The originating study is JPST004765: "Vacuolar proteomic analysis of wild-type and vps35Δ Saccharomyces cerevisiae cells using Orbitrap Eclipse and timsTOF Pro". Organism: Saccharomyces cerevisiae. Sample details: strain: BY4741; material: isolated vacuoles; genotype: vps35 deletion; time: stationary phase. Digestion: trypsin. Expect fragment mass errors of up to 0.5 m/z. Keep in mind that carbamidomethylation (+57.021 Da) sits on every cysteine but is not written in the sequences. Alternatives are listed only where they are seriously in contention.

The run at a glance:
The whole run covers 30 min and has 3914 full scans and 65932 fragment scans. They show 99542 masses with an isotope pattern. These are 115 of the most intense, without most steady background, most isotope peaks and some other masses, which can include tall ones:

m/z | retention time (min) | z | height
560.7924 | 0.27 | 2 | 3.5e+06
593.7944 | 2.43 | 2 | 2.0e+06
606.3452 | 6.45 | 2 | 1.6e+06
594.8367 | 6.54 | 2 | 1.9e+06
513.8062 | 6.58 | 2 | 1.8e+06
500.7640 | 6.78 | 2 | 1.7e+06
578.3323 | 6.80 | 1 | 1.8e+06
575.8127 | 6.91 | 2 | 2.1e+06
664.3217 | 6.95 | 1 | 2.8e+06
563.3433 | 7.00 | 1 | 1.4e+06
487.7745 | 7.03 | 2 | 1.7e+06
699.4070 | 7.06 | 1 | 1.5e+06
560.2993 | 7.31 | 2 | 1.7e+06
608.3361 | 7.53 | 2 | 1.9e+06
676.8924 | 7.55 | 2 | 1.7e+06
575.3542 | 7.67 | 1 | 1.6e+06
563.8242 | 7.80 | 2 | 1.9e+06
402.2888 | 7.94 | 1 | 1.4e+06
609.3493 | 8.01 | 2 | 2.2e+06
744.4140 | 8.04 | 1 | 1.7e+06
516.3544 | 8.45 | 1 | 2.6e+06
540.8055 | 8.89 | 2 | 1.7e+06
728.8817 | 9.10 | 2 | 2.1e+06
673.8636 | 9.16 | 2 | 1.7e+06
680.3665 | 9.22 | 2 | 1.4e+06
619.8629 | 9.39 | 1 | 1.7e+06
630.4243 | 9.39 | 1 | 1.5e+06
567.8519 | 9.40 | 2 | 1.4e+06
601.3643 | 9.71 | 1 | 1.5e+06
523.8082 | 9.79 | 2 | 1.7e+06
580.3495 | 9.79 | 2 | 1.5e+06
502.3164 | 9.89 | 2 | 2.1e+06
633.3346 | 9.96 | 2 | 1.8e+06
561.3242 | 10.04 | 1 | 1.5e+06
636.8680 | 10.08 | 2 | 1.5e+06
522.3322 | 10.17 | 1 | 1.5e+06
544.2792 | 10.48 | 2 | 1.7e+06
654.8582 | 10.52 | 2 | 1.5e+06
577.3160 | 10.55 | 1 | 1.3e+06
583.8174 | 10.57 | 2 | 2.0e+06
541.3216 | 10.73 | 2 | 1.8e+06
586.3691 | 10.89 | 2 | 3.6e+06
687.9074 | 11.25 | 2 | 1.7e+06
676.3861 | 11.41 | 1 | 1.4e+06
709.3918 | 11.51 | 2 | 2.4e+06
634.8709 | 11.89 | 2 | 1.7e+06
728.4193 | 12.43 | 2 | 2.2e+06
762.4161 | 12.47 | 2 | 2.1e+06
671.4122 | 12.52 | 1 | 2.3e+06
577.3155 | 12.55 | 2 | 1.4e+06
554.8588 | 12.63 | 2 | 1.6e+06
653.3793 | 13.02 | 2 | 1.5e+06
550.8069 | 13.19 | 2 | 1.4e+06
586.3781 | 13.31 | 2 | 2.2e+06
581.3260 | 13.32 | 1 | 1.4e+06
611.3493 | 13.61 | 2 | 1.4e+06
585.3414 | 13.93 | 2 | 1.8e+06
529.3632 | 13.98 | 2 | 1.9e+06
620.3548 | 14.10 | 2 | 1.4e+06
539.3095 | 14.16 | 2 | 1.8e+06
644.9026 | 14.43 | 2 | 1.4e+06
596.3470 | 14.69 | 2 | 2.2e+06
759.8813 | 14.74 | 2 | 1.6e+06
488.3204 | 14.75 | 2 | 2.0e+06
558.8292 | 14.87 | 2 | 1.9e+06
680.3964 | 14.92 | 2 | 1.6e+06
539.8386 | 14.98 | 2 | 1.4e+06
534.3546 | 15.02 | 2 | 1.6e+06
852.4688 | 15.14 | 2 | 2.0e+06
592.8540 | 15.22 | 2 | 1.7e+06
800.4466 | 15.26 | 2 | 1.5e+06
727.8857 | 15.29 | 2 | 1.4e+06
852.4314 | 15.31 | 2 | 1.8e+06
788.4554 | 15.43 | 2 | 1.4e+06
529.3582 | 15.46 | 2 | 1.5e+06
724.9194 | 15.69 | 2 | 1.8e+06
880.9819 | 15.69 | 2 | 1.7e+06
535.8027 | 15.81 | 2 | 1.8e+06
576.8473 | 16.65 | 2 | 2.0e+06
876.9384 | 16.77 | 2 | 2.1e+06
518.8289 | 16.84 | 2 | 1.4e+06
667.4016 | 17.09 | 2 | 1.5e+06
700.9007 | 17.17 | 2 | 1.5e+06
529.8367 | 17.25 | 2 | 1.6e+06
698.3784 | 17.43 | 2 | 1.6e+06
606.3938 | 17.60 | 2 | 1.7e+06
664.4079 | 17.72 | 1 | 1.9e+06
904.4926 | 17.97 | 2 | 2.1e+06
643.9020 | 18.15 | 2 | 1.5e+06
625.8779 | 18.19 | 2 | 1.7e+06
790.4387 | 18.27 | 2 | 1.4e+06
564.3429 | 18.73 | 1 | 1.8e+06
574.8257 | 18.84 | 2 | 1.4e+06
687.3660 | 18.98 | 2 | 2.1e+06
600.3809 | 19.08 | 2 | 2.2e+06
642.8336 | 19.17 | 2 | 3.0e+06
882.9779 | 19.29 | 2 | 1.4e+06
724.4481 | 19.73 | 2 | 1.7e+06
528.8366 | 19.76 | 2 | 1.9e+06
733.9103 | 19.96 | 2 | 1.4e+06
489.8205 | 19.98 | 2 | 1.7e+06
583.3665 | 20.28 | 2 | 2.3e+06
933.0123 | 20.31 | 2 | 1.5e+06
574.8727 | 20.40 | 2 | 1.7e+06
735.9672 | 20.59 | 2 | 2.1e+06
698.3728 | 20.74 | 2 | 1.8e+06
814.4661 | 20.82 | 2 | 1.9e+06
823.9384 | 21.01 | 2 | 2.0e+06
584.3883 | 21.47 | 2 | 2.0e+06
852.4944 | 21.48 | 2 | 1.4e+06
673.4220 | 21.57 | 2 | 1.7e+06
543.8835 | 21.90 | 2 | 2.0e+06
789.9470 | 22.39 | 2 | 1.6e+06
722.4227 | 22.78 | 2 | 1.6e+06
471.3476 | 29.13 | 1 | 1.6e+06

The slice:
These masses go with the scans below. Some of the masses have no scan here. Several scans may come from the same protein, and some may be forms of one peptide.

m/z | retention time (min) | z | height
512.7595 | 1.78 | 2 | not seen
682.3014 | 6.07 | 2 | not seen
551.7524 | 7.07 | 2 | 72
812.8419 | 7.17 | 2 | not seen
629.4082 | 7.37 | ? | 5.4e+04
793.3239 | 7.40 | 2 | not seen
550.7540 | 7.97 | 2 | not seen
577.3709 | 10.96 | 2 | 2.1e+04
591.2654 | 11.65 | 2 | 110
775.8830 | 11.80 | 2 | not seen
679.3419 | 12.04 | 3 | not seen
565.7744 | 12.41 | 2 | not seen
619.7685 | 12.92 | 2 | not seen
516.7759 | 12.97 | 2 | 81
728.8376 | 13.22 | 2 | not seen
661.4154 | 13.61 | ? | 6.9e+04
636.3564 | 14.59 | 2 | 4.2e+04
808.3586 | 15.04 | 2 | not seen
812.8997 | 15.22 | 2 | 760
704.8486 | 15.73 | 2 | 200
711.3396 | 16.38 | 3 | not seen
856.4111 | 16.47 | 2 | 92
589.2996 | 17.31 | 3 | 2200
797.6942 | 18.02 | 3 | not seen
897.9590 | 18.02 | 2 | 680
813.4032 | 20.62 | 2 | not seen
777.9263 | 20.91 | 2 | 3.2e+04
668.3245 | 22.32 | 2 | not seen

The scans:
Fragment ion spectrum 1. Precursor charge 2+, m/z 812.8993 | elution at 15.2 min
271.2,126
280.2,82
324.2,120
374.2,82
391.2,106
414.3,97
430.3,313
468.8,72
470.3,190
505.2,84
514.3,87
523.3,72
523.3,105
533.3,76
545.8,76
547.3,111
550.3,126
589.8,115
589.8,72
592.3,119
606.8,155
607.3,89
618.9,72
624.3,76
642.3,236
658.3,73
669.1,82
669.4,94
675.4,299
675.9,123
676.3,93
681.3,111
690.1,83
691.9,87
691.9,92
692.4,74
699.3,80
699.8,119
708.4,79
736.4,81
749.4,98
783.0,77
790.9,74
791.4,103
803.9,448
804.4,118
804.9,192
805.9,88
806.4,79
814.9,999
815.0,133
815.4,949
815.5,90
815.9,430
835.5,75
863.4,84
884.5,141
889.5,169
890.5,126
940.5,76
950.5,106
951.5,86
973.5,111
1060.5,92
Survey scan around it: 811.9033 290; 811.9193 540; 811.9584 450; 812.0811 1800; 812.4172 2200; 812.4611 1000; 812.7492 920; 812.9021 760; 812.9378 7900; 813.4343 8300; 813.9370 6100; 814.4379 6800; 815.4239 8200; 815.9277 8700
Peptide: EIVAHWVDQVGDEK (99%)
Protein: Oxysterol-binding protein homolog 2 (OSH2, Q12451)
Interpreted peaks:
324.2 → b3-H2O
374.2 → y3-NH3
391.2 → y3
430.3 → y4-H2O
533.3 → b5-NH3
547.3 → y5
550.3 → b5
606.8 → y10 2+
642.3 → y11 2+
658.3 → y6-NH3
675.4 → y6
691.9 → y12 2+
708.4 → a6
736.4 → b6
803.9 → prec-H2O 2+
835.5 → b7
889.5 → y8
950.5 → b8
1060.5 → b9-H2O

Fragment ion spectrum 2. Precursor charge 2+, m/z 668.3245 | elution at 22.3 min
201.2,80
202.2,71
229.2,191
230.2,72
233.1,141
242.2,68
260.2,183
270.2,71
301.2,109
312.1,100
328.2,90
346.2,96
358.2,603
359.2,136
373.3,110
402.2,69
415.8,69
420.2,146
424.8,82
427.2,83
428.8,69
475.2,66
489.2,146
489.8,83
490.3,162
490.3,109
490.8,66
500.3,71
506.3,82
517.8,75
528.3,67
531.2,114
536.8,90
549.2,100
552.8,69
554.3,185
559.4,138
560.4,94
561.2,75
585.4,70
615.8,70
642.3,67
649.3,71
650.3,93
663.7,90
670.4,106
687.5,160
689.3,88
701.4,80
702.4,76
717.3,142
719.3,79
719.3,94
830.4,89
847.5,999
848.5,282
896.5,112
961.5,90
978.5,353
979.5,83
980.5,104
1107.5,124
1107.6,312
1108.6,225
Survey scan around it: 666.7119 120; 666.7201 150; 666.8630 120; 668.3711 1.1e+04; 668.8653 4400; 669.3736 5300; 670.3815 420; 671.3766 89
Peptide: DIEMCQWLLK (99%)
Protein: Oxysterol-binding protein homolog 2 (OSH2, Q12451)
Interpreted peaks:
201.2 → a2
229.2 → b2
242.2 → y2-H2O
260.2 → y2
358.2 → b3
359.2 → b3 isotope
373.3 → y3
489.2 → b4
489.8 → y7 2+
554.3 → y8 2+
559.4 → y4
649.3 → b5
670.4 → y5-NH3
687.5 → y5
847.5 → y6
848.5 → y6 isotope
961.5 → y7-NH3
978.5 → y7
979.5 → y7 isotope
1107.6 → y8
1108.6 → y8 isotope

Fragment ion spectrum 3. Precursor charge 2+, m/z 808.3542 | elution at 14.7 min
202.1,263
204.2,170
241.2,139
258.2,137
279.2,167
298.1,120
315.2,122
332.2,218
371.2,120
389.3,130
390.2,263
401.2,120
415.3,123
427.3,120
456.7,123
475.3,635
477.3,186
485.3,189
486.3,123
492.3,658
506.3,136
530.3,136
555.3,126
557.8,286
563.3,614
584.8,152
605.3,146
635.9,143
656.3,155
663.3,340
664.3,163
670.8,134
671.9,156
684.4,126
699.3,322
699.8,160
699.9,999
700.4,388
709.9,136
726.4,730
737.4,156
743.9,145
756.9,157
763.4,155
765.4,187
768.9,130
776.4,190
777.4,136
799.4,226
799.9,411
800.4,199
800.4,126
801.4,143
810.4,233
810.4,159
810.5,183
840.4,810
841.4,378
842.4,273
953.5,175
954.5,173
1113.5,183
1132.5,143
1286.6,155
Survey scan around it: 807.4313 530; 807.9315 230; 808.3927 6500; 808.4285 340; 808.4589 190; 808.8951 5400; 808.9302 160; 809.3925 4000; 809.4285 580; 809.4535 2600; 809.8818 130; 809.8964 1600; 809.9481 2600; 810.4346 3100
Peptide: SMGGGICLNYACQGK (99%)
Protein: Monoglyceride lipase (YJU3, P28321)
Interpreted peaks:
204.2 → y2
258.2 → b3-H2O
315.2 → y3-NH3 or b4-H2O
332.2 → y3
390.2 → b5
475.3 → a6 or y4-NH3
477.3 → y8 2+
485.3 → b6-H2O
492.3 → y4
563.3 → y5
663.3 → b7
664.3 → b7 isotope
670.8 → y12 2+
699.3 → y13 2+
726.4 → y6
776.4 → b8
799.4 → prec-H2O 2+
840.4 → y7
841.4 → y7 isotope
953.5 → y8
1113.5 → y9

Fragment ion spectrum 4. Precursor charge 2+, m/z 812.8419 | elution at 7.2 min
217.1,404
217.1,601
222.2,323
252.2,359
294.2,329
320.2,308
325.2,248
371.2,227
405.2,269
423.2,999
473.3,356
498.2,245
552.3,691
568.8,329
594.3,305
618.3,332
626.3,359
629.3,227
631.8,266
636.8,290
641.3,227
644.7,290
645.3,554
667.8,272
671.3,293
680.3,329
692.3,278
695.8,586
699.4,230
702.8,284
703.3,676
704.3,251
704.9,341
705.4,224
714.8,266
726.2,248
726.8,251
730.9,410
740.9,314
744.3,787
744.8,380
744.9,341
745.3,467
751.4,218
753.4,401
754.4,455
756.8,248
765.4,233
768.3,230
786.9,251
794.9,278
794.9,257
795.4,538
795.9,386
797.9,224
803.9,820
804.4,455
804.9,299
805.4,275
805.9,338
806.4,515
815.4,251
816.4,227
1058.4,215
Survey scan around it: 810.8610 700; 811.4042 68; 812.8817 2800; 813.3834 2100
Peptide: ESLENDKEQESDTT (99%)
Protein: Oxysterol-binding protein homolog 2 (OSH2, Q12451)
Interpreted peaks:
217.1 → b2
405.2 → y4-H2O
423.2 → y4
552.3 → y5
671.3 → b6-NH3
680.3 → y6
702.8 → b12 2+
704.9 → y12 2+
803.9 → prec-H2O 2+

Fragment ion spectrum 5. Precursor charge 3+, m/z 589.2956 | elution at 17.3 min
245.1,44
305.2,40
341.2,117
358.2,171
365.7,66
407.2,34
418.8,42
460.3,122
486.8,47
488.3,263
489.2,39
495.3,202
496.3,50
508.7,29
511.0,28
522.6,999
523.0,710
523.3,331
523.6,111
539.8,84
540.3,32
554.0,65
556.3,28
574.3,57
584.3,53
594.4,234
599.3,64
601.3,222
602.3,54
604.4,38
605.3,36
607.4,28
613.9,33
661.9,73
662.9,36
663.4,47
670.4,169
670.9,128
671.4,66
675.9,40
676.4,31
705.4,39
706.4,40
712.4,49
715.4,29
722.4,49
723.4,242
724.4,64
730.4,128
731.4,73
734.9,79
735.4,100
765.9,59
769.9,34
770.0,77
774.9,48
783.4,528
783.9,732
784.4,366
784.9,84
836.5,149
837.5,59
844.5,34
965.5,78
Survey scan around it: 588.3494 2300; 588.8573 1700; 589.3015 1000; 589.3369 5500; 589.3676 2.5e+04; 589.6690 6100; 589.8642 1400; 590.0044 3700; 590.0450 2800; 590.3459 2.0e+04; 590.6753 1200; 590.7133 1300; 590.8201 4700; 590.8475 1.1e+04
Peptide: AEPENFLEIEVHNPK (99%)
Protein: Sorting nexin-3 (SNX3, Q08826)
Interpreted peaks:
341.2 → y3-NH3
358.2 → y3
418.8 → y7 2+
495.3 → y4
496.3 → y4 isotope
522.6 → b9 2+ or y13 3+
539.8 → y9 2+
594.4 → y5
670.4 → y11 2+ or b6-H2O
706.4 → y6-NH3
723.4 → y6
724.4 → y6 isotope
734.9 → y12 2+
783.4 → y13 2+
836.5 → y7
837.5 → y7 isotope
965.5 → y8

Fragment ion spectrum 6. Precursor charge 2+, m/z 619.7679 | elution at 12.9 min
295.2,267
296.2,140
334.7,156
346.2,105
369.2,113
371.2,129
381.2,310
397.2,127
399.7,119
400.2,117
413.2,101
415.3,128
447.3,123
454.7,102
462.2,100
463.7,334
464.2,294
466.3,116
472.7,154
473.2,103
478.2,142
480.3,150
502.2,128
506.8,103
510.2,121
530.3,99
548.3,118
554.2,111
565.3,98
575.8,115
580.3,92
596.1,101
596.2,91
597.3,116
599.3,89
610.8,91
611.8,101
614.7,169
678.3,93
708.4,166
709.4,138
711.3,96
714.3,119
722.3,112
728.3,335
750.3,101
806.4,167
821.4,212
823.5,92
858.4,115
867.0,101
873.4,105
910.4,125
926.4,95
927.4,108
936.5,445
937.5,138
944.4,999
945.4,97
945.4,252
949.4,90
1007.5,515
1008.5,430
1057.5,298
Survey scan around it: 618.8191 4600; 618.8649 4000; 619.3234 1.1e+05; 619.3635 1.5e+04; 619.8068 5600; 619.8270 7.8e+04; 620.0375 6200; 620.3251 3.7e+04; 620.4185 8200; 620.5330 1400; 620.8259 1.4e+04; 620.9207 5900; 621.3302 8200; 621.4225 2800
Peptide: GHGEPSYSEIY (99%)
Protein: Sorting nexin-3 (SNX3, Q08826)
Interpreted peaks:
295.2 → y2
381.2 → b4
478.2 → b5
565.3 → b6
610.8 → prec-H2O 2+
728.3 → b7
858.4 → y7
926.4 → b9-H2O
944.4 → b9
945.4 → b9 isotope
1057.5 → b10

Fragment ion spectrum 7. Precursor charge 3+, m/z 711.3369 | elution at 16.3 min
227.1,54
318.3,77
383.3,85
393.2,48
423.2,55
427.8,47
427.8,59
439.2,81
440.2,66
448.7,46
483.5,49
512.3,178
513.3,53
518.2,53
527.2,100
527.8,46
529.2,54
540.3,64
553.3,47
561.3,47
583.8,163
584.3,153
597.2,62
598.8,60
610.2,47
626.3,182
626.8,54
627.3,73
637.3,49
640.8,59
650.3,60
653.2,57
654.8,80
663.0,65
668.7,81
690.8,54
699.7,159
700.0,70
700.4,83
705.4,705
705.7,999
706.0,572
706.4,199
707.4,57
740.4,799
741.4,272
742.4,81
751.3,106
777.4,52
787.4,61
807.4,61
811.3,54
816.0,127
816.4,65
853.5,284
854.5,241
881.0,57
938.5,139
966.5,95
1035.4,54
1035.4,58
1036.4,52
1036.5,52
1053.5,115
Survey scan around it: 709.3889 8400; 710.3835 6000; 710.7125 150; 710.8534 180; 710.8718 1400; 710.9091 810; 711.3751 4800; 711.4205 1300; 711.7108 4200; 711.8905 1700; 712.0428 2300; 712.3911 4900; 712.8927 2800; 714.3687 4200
Peptide: EQDEGHDLELLLNNEHAR (99%)
Protein: Transcription initiation factor TFIID subunit 8 (TAF8, Q03750)
Interpreted peaks:
383.3 → y3
512.3 → y4
513.3 → y4 isotope
527.2 → b9 2+
540.3 → y9 2+
583.8 → b10 2+
626.3 → y5
668.7 → y17 3+
705.7 → prec-H2O 3+
740.4 → y6
741.4 → y6 isotope
787.4 → y13 2+
811.3 → b7
816.0 → y14 2+
853.5 → y7
966.5 → y8
1035.4 → b9-H2O
1053.5 → b9

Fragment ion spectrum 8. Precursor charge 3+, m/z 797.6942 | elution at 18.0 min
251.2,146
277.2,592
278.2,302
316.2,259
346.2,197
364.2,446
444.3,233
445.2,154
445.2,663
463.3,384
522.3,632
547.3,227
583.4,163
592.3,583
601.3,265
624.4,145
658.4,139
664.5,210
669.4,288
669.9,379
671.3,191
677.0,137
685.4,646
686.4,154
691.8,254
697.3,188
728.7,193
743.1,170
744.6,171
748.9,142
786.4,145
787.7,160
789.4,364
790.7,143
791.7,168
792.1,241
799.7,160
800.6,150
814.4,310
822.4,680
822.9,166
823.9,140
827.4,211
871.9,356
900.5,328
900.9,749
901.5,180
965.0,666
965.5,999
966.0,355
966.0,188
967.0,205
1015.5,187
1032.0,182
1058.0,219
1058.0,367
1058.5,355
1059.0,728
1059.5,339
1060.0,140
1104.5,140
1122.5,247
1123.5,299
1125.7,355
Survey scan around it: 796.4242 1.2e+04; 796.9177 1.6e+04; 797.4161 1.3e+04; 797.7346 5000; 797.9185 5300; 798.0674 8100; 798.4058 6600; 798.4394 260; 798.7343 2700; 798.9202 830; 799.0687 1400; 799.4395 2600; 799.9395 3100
Peptide: FESVEGVFNHSCAIEYPSYR (99%)
Protein: Lanosterol synthase ERG7 (ERG7, P38604)
Interpreted peaks:
277.2 → b2
346.2 → b3-H2O
364.2 → b3
445.2 → b4-H2O
463.3 → b4
522.3 → y4
592.3 → b5
677.0 → y17 3+
685.4 → y5
686.4 → y5 isotope
691.8 → y11 2+
697.3 → b12 2+
748.9 → y12 2+ or y19 3+
789.4 → b14 2+
792.1 → prec-H2O 3+
814.4 → y6
822.4 → y13 2+
871.9 → y14 2+
900.5 → y15 2+
965.0 → y16 2+
1058.0 → y18 2+
1122.5 → y19 2+

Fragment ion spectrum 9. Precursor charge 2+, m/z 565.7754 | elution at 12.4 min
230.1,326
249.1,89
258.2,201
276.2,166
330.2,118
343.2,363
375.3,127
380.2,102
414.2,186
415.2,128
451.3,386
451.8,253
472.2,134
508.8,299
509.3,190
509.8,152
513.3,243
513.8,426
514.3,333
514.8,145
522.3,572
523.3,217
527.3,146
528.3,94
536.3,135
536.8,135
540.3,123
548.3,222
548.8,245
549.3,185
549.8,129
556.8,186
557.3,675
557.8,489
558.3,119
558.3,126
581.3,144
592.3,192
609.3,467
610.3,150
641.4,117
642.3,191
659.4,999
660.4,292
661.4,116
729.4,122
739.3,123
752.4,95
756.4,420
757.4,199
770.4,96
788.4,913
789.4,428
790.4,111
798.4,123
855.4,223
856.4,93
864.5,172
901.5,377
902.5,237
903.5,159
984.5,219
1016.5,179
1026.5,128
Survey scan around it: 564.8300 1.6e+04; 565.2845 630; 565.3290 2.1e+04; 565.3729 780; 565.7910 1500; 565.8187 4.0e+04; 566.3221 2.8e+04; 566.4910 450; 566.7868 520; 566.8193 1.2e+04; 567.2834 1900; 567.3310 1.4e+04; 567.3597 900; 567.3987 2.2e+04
Peptide: NDLEHFVEK (99%)
Protein: Monoglyceride lipase (YJU3, P28321)
Interpreted peaks:
230.1 → b2
258.2 → y2-H2O
276.2 → y2
330.2 → y5 2+
343.2 → b3
375.3 → y3
451.3 → y7 2+
472.2 → b4
508.8 → y8 2+
522.3 → y4
523.3 → y4 isotope
556.8 → prec-H2O 2+
581.3 → a5
592.3 → b5-NH3
609.3 → b5
610.3 → b5 isotope
641.4 → y5-H2O
642.3 → y5-NH3
659.4 → y5
660.4 → y5 isotope
739.3 → b6-NH3
756.4 → b6
757.4 → b6 isotope
770.4 → y6-H2O
788.4 → y6
789.4 → y6 isotope
855.4 → b7
856.4 → b7 isotope
901.5 → y7
902.5 → y7 isotope
984.5 → b8
1016.5 → y8

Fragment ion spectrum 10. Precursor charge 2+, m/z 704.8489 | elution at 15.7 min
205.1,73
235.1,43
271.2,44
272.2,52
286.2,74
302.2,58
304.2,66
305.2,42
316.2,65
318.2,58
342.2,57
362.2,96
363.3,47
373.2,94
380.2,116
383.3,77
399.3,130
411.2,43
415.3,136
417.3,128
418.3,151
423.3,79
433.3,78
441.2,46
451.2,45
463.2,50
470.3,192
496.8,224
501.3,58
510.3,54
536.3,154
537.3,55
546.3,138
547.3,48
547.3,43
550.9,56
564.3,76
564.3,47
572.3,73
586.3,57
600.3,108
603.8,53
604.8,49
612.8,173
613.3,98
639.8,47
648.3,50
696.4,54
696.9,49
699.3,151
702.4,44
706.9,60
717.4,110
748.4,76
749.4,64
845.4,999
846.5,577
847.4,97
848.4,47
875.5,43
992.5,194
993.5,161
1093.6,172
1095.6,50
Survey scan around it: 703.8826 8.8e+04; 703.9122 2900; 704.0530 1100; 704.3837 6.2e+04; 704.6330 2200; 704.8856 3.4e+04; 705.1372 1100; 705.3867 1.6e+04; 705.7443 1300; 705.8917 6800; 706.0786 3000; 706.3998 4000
Peptide: IAMTFPYDSHVK (99%)
Protein: Putative glycosyltransferase HOC1 (HOC1, P47124)
Interpreted peaks:
316.2 → b3
383.3 → y3
399.3 → b4-H2O
417.3 → b4
423.3 → y7 2+
470.3 → y4
496.8 → y8 2+
536.3 → a5
546.3 → b5-H2O
564.3 → b5
612.8 → y10 2+
648.3 → y11 2+
748.4 → y6
845.4 → y7
846.5 → y7 isotope
992.5 → y8
1093.6 → y9

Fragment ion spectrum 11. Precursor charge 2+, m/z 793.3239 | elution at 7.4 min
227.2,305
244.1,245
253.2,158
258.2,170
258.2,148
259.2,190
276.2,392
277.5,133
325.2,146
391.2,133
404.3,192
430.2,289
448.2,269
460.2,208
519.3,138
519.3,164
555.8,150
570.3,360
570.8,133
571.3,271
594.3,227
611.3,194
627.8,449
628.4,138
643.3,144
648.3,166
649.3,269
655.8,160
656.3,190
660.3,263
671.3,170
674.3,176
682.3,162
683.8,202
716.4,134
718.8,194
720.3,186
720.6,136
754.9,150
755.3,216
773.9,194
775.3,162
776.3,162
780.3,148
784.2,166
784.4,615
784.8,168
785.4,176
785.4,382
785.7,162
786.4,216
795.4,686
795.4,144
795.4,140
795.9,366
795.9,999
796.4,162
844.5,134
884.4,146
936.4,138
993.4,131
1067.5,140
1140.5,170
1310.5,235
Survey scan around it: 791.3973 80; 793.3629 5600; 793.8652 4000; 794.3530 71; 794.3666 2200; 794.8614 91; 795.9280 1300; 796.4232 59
Peptide: AMEDGRYDEAGDEK (99%)
Protein: Oxysterol-binding protein homolog 2 (OSH2, Q12451)
Interpreted peaks:
258.2 → y2-H2O
259.2 → y2-NH3
276.2 → y2
391.2 → y3
448.2 → y4
519.3 → y5
570.3 → y10 2+
627.8 → y11 2+
643.3 → b6-NH3
648.3 → y6
660.3 → b6
784.4 → prec-H2O 2+
1067.5 → b9
1310.5 → b12

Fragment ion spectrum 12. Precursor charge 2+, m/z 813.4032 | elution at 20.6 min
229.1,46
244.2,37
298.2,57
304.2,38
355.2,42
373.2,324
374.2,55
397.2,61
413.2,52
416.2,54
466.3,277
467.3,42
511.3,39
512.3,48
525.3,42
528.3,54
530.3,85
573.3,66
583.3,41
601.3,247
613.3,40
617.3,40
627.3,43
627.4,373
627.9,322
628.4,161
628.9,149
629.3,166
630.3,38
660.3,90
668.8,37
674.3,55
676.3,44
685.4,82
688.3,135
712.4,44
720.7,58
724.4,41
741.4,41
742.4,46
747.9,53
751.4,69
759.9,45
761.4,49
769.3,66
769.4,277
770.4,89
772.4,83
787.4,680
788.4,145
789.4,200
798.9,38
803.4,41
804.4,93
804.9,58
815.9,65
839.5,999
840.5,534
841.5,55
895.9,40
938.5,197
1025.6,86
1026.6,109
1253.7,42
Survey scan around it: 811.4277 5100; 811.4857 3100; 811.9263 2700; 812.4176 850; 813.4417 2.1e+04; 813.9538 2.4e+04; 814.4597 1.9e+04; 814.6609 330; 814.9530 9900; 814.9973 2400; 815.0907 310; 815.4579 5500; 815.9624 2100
Peptide: LGSDPMSVPLYGSFR (99%)
Protein: Monoglyceride lipase (YJU3, P28321)
Interpreted peaks:
304.2 → y2-H2O
355.2 → b4-H2O
373.2 → b4
374.2 → b4 isotope
466.3 → y4
467.3 → y4 isotope
573.3 → a6
583.3 → b6-H2O
601.3 → b6
627.4 → y11 2+
629.3 → y5
630.3 → y5 isotope
660.3 → a7
688.3 → b7
724.4 → y6-H2O
742.4 → y6
769.4 → b8-H2O
770.4 → b8-H2O isotope
787.4 → b8
788.4 → b8 isotope
804.4 → prec-H2O 2+
839.5 → y7
840.5 → y7 isotope
938.5 → y8
1025.6 → y9
1253.7 → y11

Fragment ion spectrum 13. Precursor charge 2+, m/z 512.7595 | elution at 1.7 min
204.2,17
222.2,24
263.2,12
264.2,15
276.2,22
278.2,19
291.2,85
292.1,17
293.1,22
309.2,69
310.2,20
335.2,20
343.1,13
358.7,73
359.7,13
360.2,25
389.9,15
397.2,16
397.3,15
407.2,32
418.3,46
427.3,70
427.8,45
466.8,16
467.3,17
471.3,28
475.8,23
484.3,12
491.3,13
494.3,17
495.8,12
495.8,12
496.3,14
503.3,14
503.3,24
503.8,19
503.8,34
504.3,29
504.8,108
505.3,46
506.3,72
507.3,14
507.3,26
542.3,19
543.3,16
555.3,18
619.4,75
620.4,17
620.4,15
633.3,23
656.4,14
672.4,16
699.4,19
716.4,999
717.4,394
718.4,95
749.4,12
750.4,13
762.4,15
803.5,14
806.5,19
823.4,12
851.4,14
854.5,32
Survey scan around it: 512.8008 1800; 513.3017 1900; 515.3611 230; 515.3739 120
Peptide: GNHPIETTR (99%)
Protein: Oxysterol-binding protein homolog 2 (OSH2, Q12451)
Interpreted peaks:
276.2 → y2
291.2 → b3-H2O
309.2 → b3
358.7 → y6 2+
360.2 → y3-NH3
427.3 → y7 2+
503.8 → prec-H2O 2+
506.3 → y4
507.3 → y4 isotope
619.4 → y5
620.4 → y5 isotope
716.4 → y6
717.4 → y6 isotope

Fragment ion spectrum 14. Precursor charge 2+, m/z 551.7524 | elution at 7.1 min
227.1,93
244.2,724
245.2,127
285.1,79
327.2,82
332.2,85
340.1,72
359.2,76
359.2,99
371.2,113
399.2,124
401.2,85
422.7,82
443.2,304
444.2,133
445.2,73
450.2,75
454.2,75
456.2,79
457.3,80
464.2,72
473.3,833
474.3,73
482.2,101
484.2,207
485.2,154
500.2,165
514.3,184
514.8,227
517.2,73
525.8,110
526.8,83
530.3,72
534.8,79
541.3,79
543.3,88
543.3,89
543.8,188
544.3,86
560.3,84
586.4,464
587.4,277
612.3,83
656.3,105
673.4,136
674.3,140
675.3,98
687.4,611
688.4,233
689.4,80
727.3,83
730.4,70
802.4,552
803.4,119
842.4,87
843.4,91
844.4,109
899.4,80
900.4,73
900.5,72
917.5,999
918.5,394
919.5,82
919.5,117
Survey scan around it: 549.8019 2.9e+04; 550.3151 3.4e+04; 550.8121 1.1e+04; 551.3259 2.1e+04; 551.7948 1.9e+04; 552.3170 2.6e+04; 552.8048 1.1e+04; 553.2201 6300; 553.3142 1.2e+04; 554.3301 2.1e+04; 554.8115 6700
Peptide: GQDDTINDPK (99%)
Protein: Monoglyceride lipase (YJU3, P28321)
Interpreted peaks:
244.2 → y2
359.2 → y3
399.2 → b4-NH3
456.2 → y4-NH3
473.3 → y4
474.3 → y4 isotope
500.2 → b5-NH3
517.2 → b5
586.4 → y5
612.3 → b6-H2O
687.4 → y6
688.4 → y6 isotope
727.3 → b7-NH3
802.4 → y7
803.4 → y7 isotope
842.4 → b8-NH3
899.4 → y8-H2O
917.5 → y8
918.5 → y8 isotope

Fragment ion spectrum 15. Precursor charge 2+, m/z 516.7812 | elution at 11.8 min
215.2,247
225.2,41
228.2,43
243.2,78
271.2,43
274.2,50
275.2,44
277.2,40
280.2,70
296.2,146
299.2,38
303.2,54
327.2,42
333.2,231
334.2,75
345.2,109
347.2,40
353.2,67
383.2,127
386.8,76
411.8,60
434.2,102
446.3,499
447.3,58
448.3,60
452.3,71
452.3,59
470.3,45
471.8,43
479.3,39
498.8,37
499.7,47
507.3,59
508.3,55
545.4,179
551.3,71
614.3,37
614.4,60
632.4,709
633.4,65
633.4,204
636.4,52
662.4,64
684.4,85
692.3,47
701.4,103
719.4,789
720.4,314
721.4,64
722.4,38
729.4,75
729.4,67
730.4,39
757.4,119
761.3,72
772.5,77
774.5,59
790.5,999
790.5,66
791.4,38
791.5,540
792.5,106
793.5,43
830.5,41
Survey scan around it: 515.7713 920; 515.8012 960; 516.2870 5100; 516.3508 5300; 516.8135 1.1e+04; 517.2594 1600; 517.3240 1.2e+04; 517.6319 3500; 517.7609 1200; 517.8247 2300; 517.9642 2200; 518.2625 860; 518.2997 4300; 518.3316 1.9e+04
Peptide: EIASSVIGEK (99%)
Protein: Oxysterol-binding protein homolog 2 (OSH2, Q12451)
Interpreted peaks:
215.2 → a2
225.2 → b2-H2O
243.2 → b2
296.2 → b3-H2O
333.2 → y3
383.2 → b4-H2O
446.3 → y4
447.3 → y4 isotope
470.3 → b5-H2O
545.4 → y5
614.4 → y6-H2O
632.4 → y6
633.4 → y6 isotope
701.4 → y7-H2O
719.4 → y7
720.4 → y7 isotope
729.4 → a8
757.4 → b8
772.5 → y8-H2O
790.5 → y8

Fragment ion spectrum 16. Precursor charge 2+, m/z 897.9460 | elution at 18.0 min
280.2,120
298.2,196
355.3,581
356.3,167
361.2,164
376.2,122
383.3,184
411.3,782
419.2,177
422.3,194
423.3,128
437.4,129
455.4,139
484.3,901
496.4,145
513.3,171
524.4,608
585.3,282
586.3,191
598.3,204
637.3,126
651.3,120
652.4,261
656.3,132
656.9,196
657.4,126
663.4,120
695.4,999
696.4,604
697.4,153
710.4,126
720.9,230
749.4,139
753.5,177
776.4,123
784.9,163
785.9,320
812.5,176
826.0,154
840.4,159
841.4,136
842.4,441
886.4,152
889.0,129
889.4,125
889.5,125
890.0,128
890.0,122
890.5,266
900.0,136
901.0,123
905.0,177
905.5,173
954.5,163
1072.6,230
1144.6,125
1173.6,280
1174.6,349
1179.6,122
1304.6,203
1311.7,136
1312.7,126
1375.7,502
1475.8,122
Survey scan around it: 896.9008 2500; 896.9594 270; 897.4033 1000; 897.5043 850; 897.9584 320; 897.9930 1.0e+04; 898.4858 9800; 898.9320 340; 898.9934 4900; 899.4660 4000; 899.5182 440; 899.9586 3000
Peptide: LLQEPDSGIFPCQYK (90%)
Protein: Lanosterol synthase ERG7 (ERG7, P38604)
Interpreted peaks:
355.3 → b3
356.3 → b3 isotope
484.3 → b4
598.3 → y4
656.3 → y11 2+
695.4 → y5
720.9 → y12 2+
784.9 → y13 2+
812.5 → a8
840.4 → b8
842.4 → y6
889.0 → prec-H2O 2+
1072.6 → a10
1179.6 → b11-H2O
1311.7 → y11
1312.7 → y11 isotope

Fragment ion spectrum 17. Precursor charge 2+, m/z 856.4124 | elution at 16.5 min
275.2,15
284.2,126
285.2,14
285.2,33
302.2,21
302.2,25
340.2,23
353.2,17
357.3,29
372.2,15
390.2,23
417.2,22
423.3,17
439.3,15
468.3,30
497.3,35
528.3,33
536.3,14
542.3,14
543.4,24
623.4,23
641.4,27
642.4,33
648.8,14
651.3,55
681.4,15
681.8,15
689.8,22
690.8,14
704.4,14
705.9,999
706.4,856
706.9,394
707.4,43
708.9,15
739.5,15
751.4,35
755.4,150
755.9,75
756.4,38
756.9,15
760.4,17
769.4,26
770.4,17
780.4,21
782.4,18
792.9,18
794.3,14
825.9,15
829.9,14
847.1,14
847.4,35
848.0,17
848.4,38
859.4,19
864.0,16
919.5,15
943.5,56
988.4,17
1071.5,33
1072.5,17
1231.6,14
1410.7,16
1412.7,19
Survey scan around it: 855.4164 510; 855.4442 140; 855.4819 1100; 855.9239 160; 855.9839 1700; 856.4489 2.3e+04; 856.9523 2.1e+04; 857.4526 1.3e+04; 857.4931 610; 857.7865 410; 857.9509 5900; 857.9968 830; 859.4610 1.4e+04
Peptide: TTVPELQYENFDGAK (99%)
Protein: Monoglyceride lipase (YJU3, P28321)
Interpreted peaks:
275.2 → y3
284.2 → b3-H2O
302.2 → b3
390.2 → y4
528.3 → b5
623.4 → b6-H2O
641.4 → b6
651.3 → y6
705.9 → y12 2+
751.4 → b7-H2O
755.4 → y13 2+
769.4 → b7
780.4 → y7
847.4 → prec-H2O 2+
943.5 → y8
1071.5 → y9
1072.5 → y9 isotope

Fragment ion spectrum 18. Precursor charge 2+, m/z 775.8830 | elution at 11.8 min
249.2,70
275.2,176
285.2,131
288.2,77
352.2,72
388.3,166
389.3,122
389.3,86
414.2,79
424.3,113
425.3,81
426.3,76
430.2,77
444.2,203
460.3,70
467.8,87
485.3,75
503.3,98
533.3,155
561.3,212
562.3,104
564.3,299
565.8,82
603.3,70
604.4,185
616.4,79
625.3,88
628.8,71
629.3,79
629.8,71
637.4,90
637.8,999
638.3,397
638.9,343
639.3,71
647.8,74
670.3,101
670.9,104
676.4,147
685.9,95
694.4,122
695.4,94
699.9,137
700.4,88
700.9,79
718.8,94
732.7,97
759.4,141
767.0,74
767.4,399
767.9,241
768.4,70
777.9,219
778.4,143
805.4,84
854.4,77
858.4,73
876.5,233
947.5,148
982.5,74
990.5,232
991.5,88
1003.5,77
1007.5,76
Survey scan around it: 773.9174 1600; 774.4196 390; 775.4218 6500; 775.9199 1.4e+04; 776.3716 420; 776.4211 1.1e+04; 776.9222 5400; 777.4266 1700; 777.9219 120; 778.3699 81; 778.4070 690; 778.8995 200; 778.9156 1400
Peptide: YLFHNSNATDLQK (99%)
Protein: Putative glycosyltransferase HOC1 (HOC1, P47124)
Interpreted peaks:
249.2 → a2
275.2 → y2
388.3 → y3
424.3 → b3
485.3 → y4-H2O
503.3 → y4
533.3 → a4
561.3 → b4
562.3 → b4 isotope
564.3 → y10 2+
604.4 → y5
628.8 → y11-H2O 2+
637.8 → y11 2+
767.0 → prec-H2O 2+
876.5 → y8 or b7
947.5 → b8
990.5 → y9
991.5 → y9 isotope

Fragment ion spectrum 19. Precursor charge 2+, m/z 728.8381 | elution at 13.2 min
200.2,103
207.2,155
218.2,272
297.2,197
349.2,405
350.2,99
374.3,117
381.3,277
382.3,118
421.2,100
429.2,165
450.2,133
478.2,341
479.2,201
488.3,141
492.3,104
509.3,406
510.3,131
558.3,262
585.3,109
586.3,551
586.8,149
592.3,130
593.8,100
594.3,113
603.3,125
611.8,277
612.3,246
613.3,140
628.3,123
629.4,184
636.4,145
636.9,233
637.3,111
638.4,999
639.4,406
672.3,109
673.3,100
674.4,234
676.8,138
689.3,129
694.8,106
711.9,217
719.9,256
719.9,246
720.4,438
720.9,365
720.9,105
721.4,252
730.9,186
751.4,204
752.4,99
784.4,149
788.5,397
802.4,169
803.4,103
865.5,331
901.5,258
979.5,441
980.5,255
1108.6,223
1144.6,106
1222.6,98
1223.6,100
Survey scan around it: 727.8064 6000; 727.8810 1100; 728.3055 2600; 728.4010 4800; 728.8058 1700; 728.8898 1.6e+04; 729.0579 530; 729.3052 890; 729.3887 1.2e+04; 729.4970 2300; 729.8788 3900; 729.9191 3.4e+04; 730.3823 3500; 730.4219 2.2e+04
Peptide: SFNENNIEQYAK (99%)
Protein: Transcription initiation factor TFIID subunit 8 (TAF8, Q03750)
Interpreted peaks:
200.2 → y2-H2O
207.2 → a2
218.2 → y2
349.2 → b3
350.2 → b3 isotope
381.3 → y3
450.2 → a4
478.2 → b4
492.3 → y4-NH3
509.3 → y4
510.3 → y4 isotope
592.3 → b5
611.8 → y10 2+
638.4 → y5
639.4 → y5 isotope
689.3 → b6-NH3
719.9 → prec-H2O 2+
751.4 → y6
752.4 → y6 isotope
802.4 → b7-NH3
803.4 → b7-NH3 isotope
865.5 → y7
979.5 → y8
980.5 → y8 isotope
1108.6 → y9
1222.6 → y10

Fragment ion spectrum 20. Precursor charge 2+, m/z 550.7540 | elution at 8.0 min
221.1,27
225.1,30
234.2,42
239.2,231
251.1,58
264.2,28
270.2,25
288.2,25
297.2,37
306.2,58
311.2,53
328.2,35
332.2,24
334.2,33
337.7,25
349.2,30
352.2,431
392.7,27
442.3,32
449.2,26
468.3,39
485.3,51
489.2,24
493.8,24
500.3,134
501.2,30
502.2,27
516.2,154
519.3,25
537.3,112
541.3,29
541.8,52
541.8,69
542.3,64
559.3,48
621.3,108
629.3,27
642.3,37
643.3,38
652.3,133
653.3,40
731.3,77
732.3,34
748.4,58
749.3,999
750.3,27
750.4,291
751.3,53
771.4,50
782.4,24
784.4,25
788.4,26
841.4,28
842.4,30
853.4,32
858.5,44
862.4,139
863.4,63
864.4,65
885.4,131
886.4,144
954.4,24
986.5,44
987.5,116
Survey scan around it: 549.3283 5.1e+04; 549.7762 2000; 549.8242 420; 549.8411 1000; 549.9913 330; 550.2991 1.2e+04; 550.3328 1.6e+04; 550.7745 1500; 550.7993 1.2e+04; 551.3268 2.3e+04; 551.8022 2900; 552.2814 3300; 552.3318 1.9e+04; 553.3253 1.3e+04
Peptide: THIPN(deam)GMDSK (99%)
Protein: Sorting nexin-3 (SNX3, Q08826)
Interpreted peaks:
221.1 → b2-H2O
234.2 → y2
239.2 → b2
332.2 → y3-NH3
334.2 → b3-H2O
349.2 → y3
352.2 → b3
449.2 → b4
500.3 → y9 2+
519.3 → y5-H2O
537.3 → y5
621.3 → b6
652.3 → y6
653.3 → y6 isotope
731.3 → y7-H2O
749.3 → y7
750.3 → y7 isotope
862.4 → y8
863.4 → y8 isotope
954.4 → b9

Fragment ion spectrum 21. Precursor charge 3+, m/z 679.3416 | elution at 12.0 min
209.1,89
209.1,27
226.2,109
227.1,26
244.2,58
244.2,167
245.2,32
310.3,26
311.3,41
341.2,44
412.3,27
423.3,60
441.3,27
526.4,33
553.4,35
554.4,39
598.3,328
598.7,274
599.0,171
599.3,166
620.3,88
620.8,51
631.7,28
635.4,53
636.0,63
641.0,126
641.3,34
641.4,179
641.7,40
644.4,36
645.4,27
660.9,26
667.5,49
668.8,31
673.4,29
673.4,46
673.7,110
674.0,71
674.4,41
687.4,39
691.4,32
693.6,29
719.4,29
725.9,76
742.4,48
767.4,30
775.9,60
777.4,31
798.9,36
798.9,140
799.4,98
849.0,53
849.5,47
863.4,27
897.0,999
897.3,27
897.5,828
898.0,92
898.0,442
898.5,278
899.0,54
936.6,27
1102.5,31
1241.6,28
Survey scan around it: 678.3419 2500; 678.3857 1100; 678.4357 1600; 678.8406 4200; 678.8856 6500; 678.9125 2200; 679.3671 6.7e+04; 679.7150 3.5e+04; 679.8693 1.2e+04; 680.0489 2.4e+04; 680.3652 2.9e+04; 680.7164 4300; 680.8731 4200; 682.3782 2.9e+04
Peptide: DKPVIIMHGQDDTINDPK (99%)
Protein: Monoglyceride lipase (YJU3, P28321)
Interpreted peaks:
226.2 → b2-H2O or y2-H2O
244.2 → y2 or b2
423.3 → b4-NH3
553.4 → b5
598.3 → y16 3+ or b16 3+
620.3 → y11 2+
641.4 → y17 3+
673.7 → prec-H2O 3+
687.4 → y6
725.9 → b13 2+
742.4 → y13 2+
798.9 → y14 2+
897.0 → y16 2+ or b16 2+
1102.5 → y10

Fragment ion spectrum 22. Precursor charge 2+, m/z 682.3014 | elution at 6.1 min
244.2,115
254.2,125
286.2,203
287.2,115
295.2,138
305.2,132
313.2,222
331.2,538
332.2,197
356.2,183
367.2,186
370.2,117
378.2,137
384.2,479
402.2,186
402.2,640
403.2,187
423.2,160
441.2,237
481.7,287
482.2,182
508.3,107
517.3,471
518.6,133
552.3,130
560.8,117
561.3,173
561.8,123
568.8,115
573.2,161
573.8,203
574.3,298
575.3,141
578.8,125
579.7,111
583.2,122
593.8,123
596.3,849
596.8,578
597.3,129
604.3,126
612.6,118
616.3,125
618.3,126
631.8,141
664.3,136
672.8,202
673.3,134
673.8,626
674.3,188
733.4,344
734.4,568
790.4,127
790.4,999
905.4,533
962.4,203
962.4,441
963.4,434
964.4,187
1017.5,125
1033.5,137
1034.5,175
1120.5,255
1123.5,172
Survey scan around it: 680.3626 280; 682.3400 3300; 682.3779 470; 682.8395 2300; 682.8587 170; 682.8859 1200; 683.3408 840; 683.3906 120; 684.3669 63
Peptide: TAASAGN(deam)GPTDDGTK (98%)
Protein: Oxysterol-binding protein homolog 2 (OSH2, Q12451)
Interpreted peaks:
244.2 → b3
305.2 → y3
313.2 → b4-H2O
331.2 → b4
367.2 → y7 2+
384.2 → b5-H2O
402.2 → b5
441.2 → b6-H2O
481.7 → y10 2+
517.3 → y11 2+ or y5-H2O
560.8 → y12 2+
574.3 → b7
575.3 → b7 isotope
596.3 → y13 2+
618.3 → y6-H2O
631.8 → y14 2+
673.3 → prec-H2O 2+
733.4 → y7
790.4 → y8
905.4 → y9
962.4 → y10
1033.5 → y11
1120.5 → y12

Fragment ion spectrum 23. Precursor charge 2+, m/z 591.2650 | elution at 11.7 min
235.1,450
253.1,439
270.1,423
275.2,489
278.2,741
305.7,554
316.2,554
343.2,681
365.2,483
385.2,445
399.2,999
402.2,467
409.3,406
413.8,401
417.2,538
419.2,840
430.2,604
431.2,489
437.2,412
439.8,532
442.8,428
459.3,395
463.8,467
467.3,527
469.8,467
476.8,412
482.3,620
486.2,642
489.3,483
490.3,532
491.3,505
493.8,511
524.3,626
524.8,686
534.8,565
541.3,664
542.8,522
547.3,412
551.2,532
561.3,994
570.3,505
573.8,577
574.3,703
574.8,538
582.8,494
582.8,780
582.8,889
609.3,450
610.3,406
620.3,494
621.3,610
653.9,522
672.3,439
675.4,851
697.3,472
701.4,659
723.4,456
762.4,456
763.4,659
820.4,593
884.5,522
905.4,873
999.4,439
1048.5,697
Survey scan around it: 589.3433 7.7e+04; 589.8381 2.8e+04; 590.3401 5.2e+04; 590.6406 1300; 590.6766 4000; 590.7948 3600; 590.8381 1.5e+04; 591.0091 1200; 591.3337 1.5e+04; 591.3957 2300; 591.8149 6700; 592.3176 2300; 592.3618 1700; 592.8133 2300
Relative to scan 18, the neutral mass is about 369.24 Da lighter. Recurring here: scan 18's b4. Moved by the same mass: that scan's y5 to 235.1 (y2 here), y9 to 621.3 (y6 here).
Peptide: YLFHNSNATD (99%)
Protein: Putative glycosyltransferase HOC1 (HOC1, P47124)
Interpreted peaks:
235.1 → y2
561.3 → b4
621.3 → y6
675.4 → b5
762.4 → b6
905.4 → y8
1048.5 → b9

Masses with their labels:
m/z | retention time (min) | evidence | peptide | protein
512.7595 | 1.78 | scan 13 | GNHPIETTR | OSH2
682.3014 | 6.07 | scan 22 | TAASAGN(deam)GPTDDGTK | OSH2
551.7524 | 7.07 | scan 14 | GQDDTINDPK | YJU3
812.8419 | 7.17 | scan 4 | ESLENDKEQESDTT | OSH2
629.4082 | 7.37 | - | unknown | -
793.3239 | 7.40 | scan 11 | AMEDGRYDEAGDEK | OSH2
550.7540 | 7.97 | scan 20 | THIPN(deam)GMDSK | SNX3
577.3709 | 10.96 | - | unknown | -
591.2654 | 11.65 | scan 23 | YLFHNSNATD | HOC1
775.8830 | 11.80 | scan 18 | YLFHNSNATDLQK | HOC1
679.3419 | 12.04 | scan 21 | DKPVIIMHGQDDTINDPK | YJU3
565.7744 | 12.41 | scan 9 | NDLEHFVEK | YJU3
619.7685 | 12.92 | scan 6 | GHGEPSYSEIY | SNX3
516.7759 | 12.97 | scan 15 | EIASSVIGEK | OSH2
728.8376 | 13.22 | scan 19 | SFNENNIEQYAK | TAF8
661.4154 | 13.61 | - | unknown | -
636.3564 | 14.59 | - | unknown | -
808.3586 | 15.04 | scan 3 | SMGGGICLNYACQGK | YJU3
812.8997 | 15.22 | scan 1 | EIVAHWVDQVGDEK | OSH2
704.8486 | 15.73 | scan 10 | IAMTFPYDSHVK | HOC1
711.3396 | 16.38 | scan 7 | EQDEGHDLELLLNNEHAR | TAF8
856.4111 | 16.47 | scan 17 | TTVPELQYENFDGAK | YJU3
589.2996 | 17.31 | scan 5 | AEPENFLEIEVHNPK | SNX3
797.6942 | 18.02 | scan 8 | FESVEGVFNHSCAIEYPSYR | ERG7
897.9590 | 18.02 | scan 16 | LLQEPDSGIFPCQYK | ERG7
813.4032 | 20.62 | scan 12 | LGSDPMSVPLYGSFR | YJU3
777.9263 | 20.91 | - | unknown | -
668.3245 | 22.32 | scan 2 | DIEMCQWLLK | OSH2

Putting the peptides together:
- Scans 1, 2, 4, 11, 13, 15 and 22: 7 peptides of Oxysterol-binding protein homolog 2 (OSH2, Q12451). These scans cover residues 74-87, 219-228, 368-376, 707-720, 844-853, 1148-1162 and 1209-1222 of its 1283 residues.
- Scans 3, 9, 12, 14, 17 and 21: 6 peptides of Monoglyceride lipase (YJU3, P28321). These scans cover residues 10-24, 97-105, 123-137, 199-213 and 240-257 of its 313 residues.
- Scans 5, 6 and 20: 3 peptides of Sorting nexin-3 (SNX3, Q08826). These scans cover residues 19-54 of its 162 residues.
- Scans 7 and 19: 2 peptides of Transcription initiation factor TFIID subunit 8 (TAF8, Q03750). These scans cover residues 269-280 and 381-398 of its 510 residues.
- Scans 8 and 16: 2 peptides of Lanosterol synthase ERG7 (ERG7, P38604). These scans cover residues 86-100 and 692-711 of its 731 residues.
- Scans 10, 18 and 23: 3 peptides of Putative glycosyltransferase HOC1 (HOC1, P47124). These scans cover residues 31-43 and 118-129 of its 396 residues.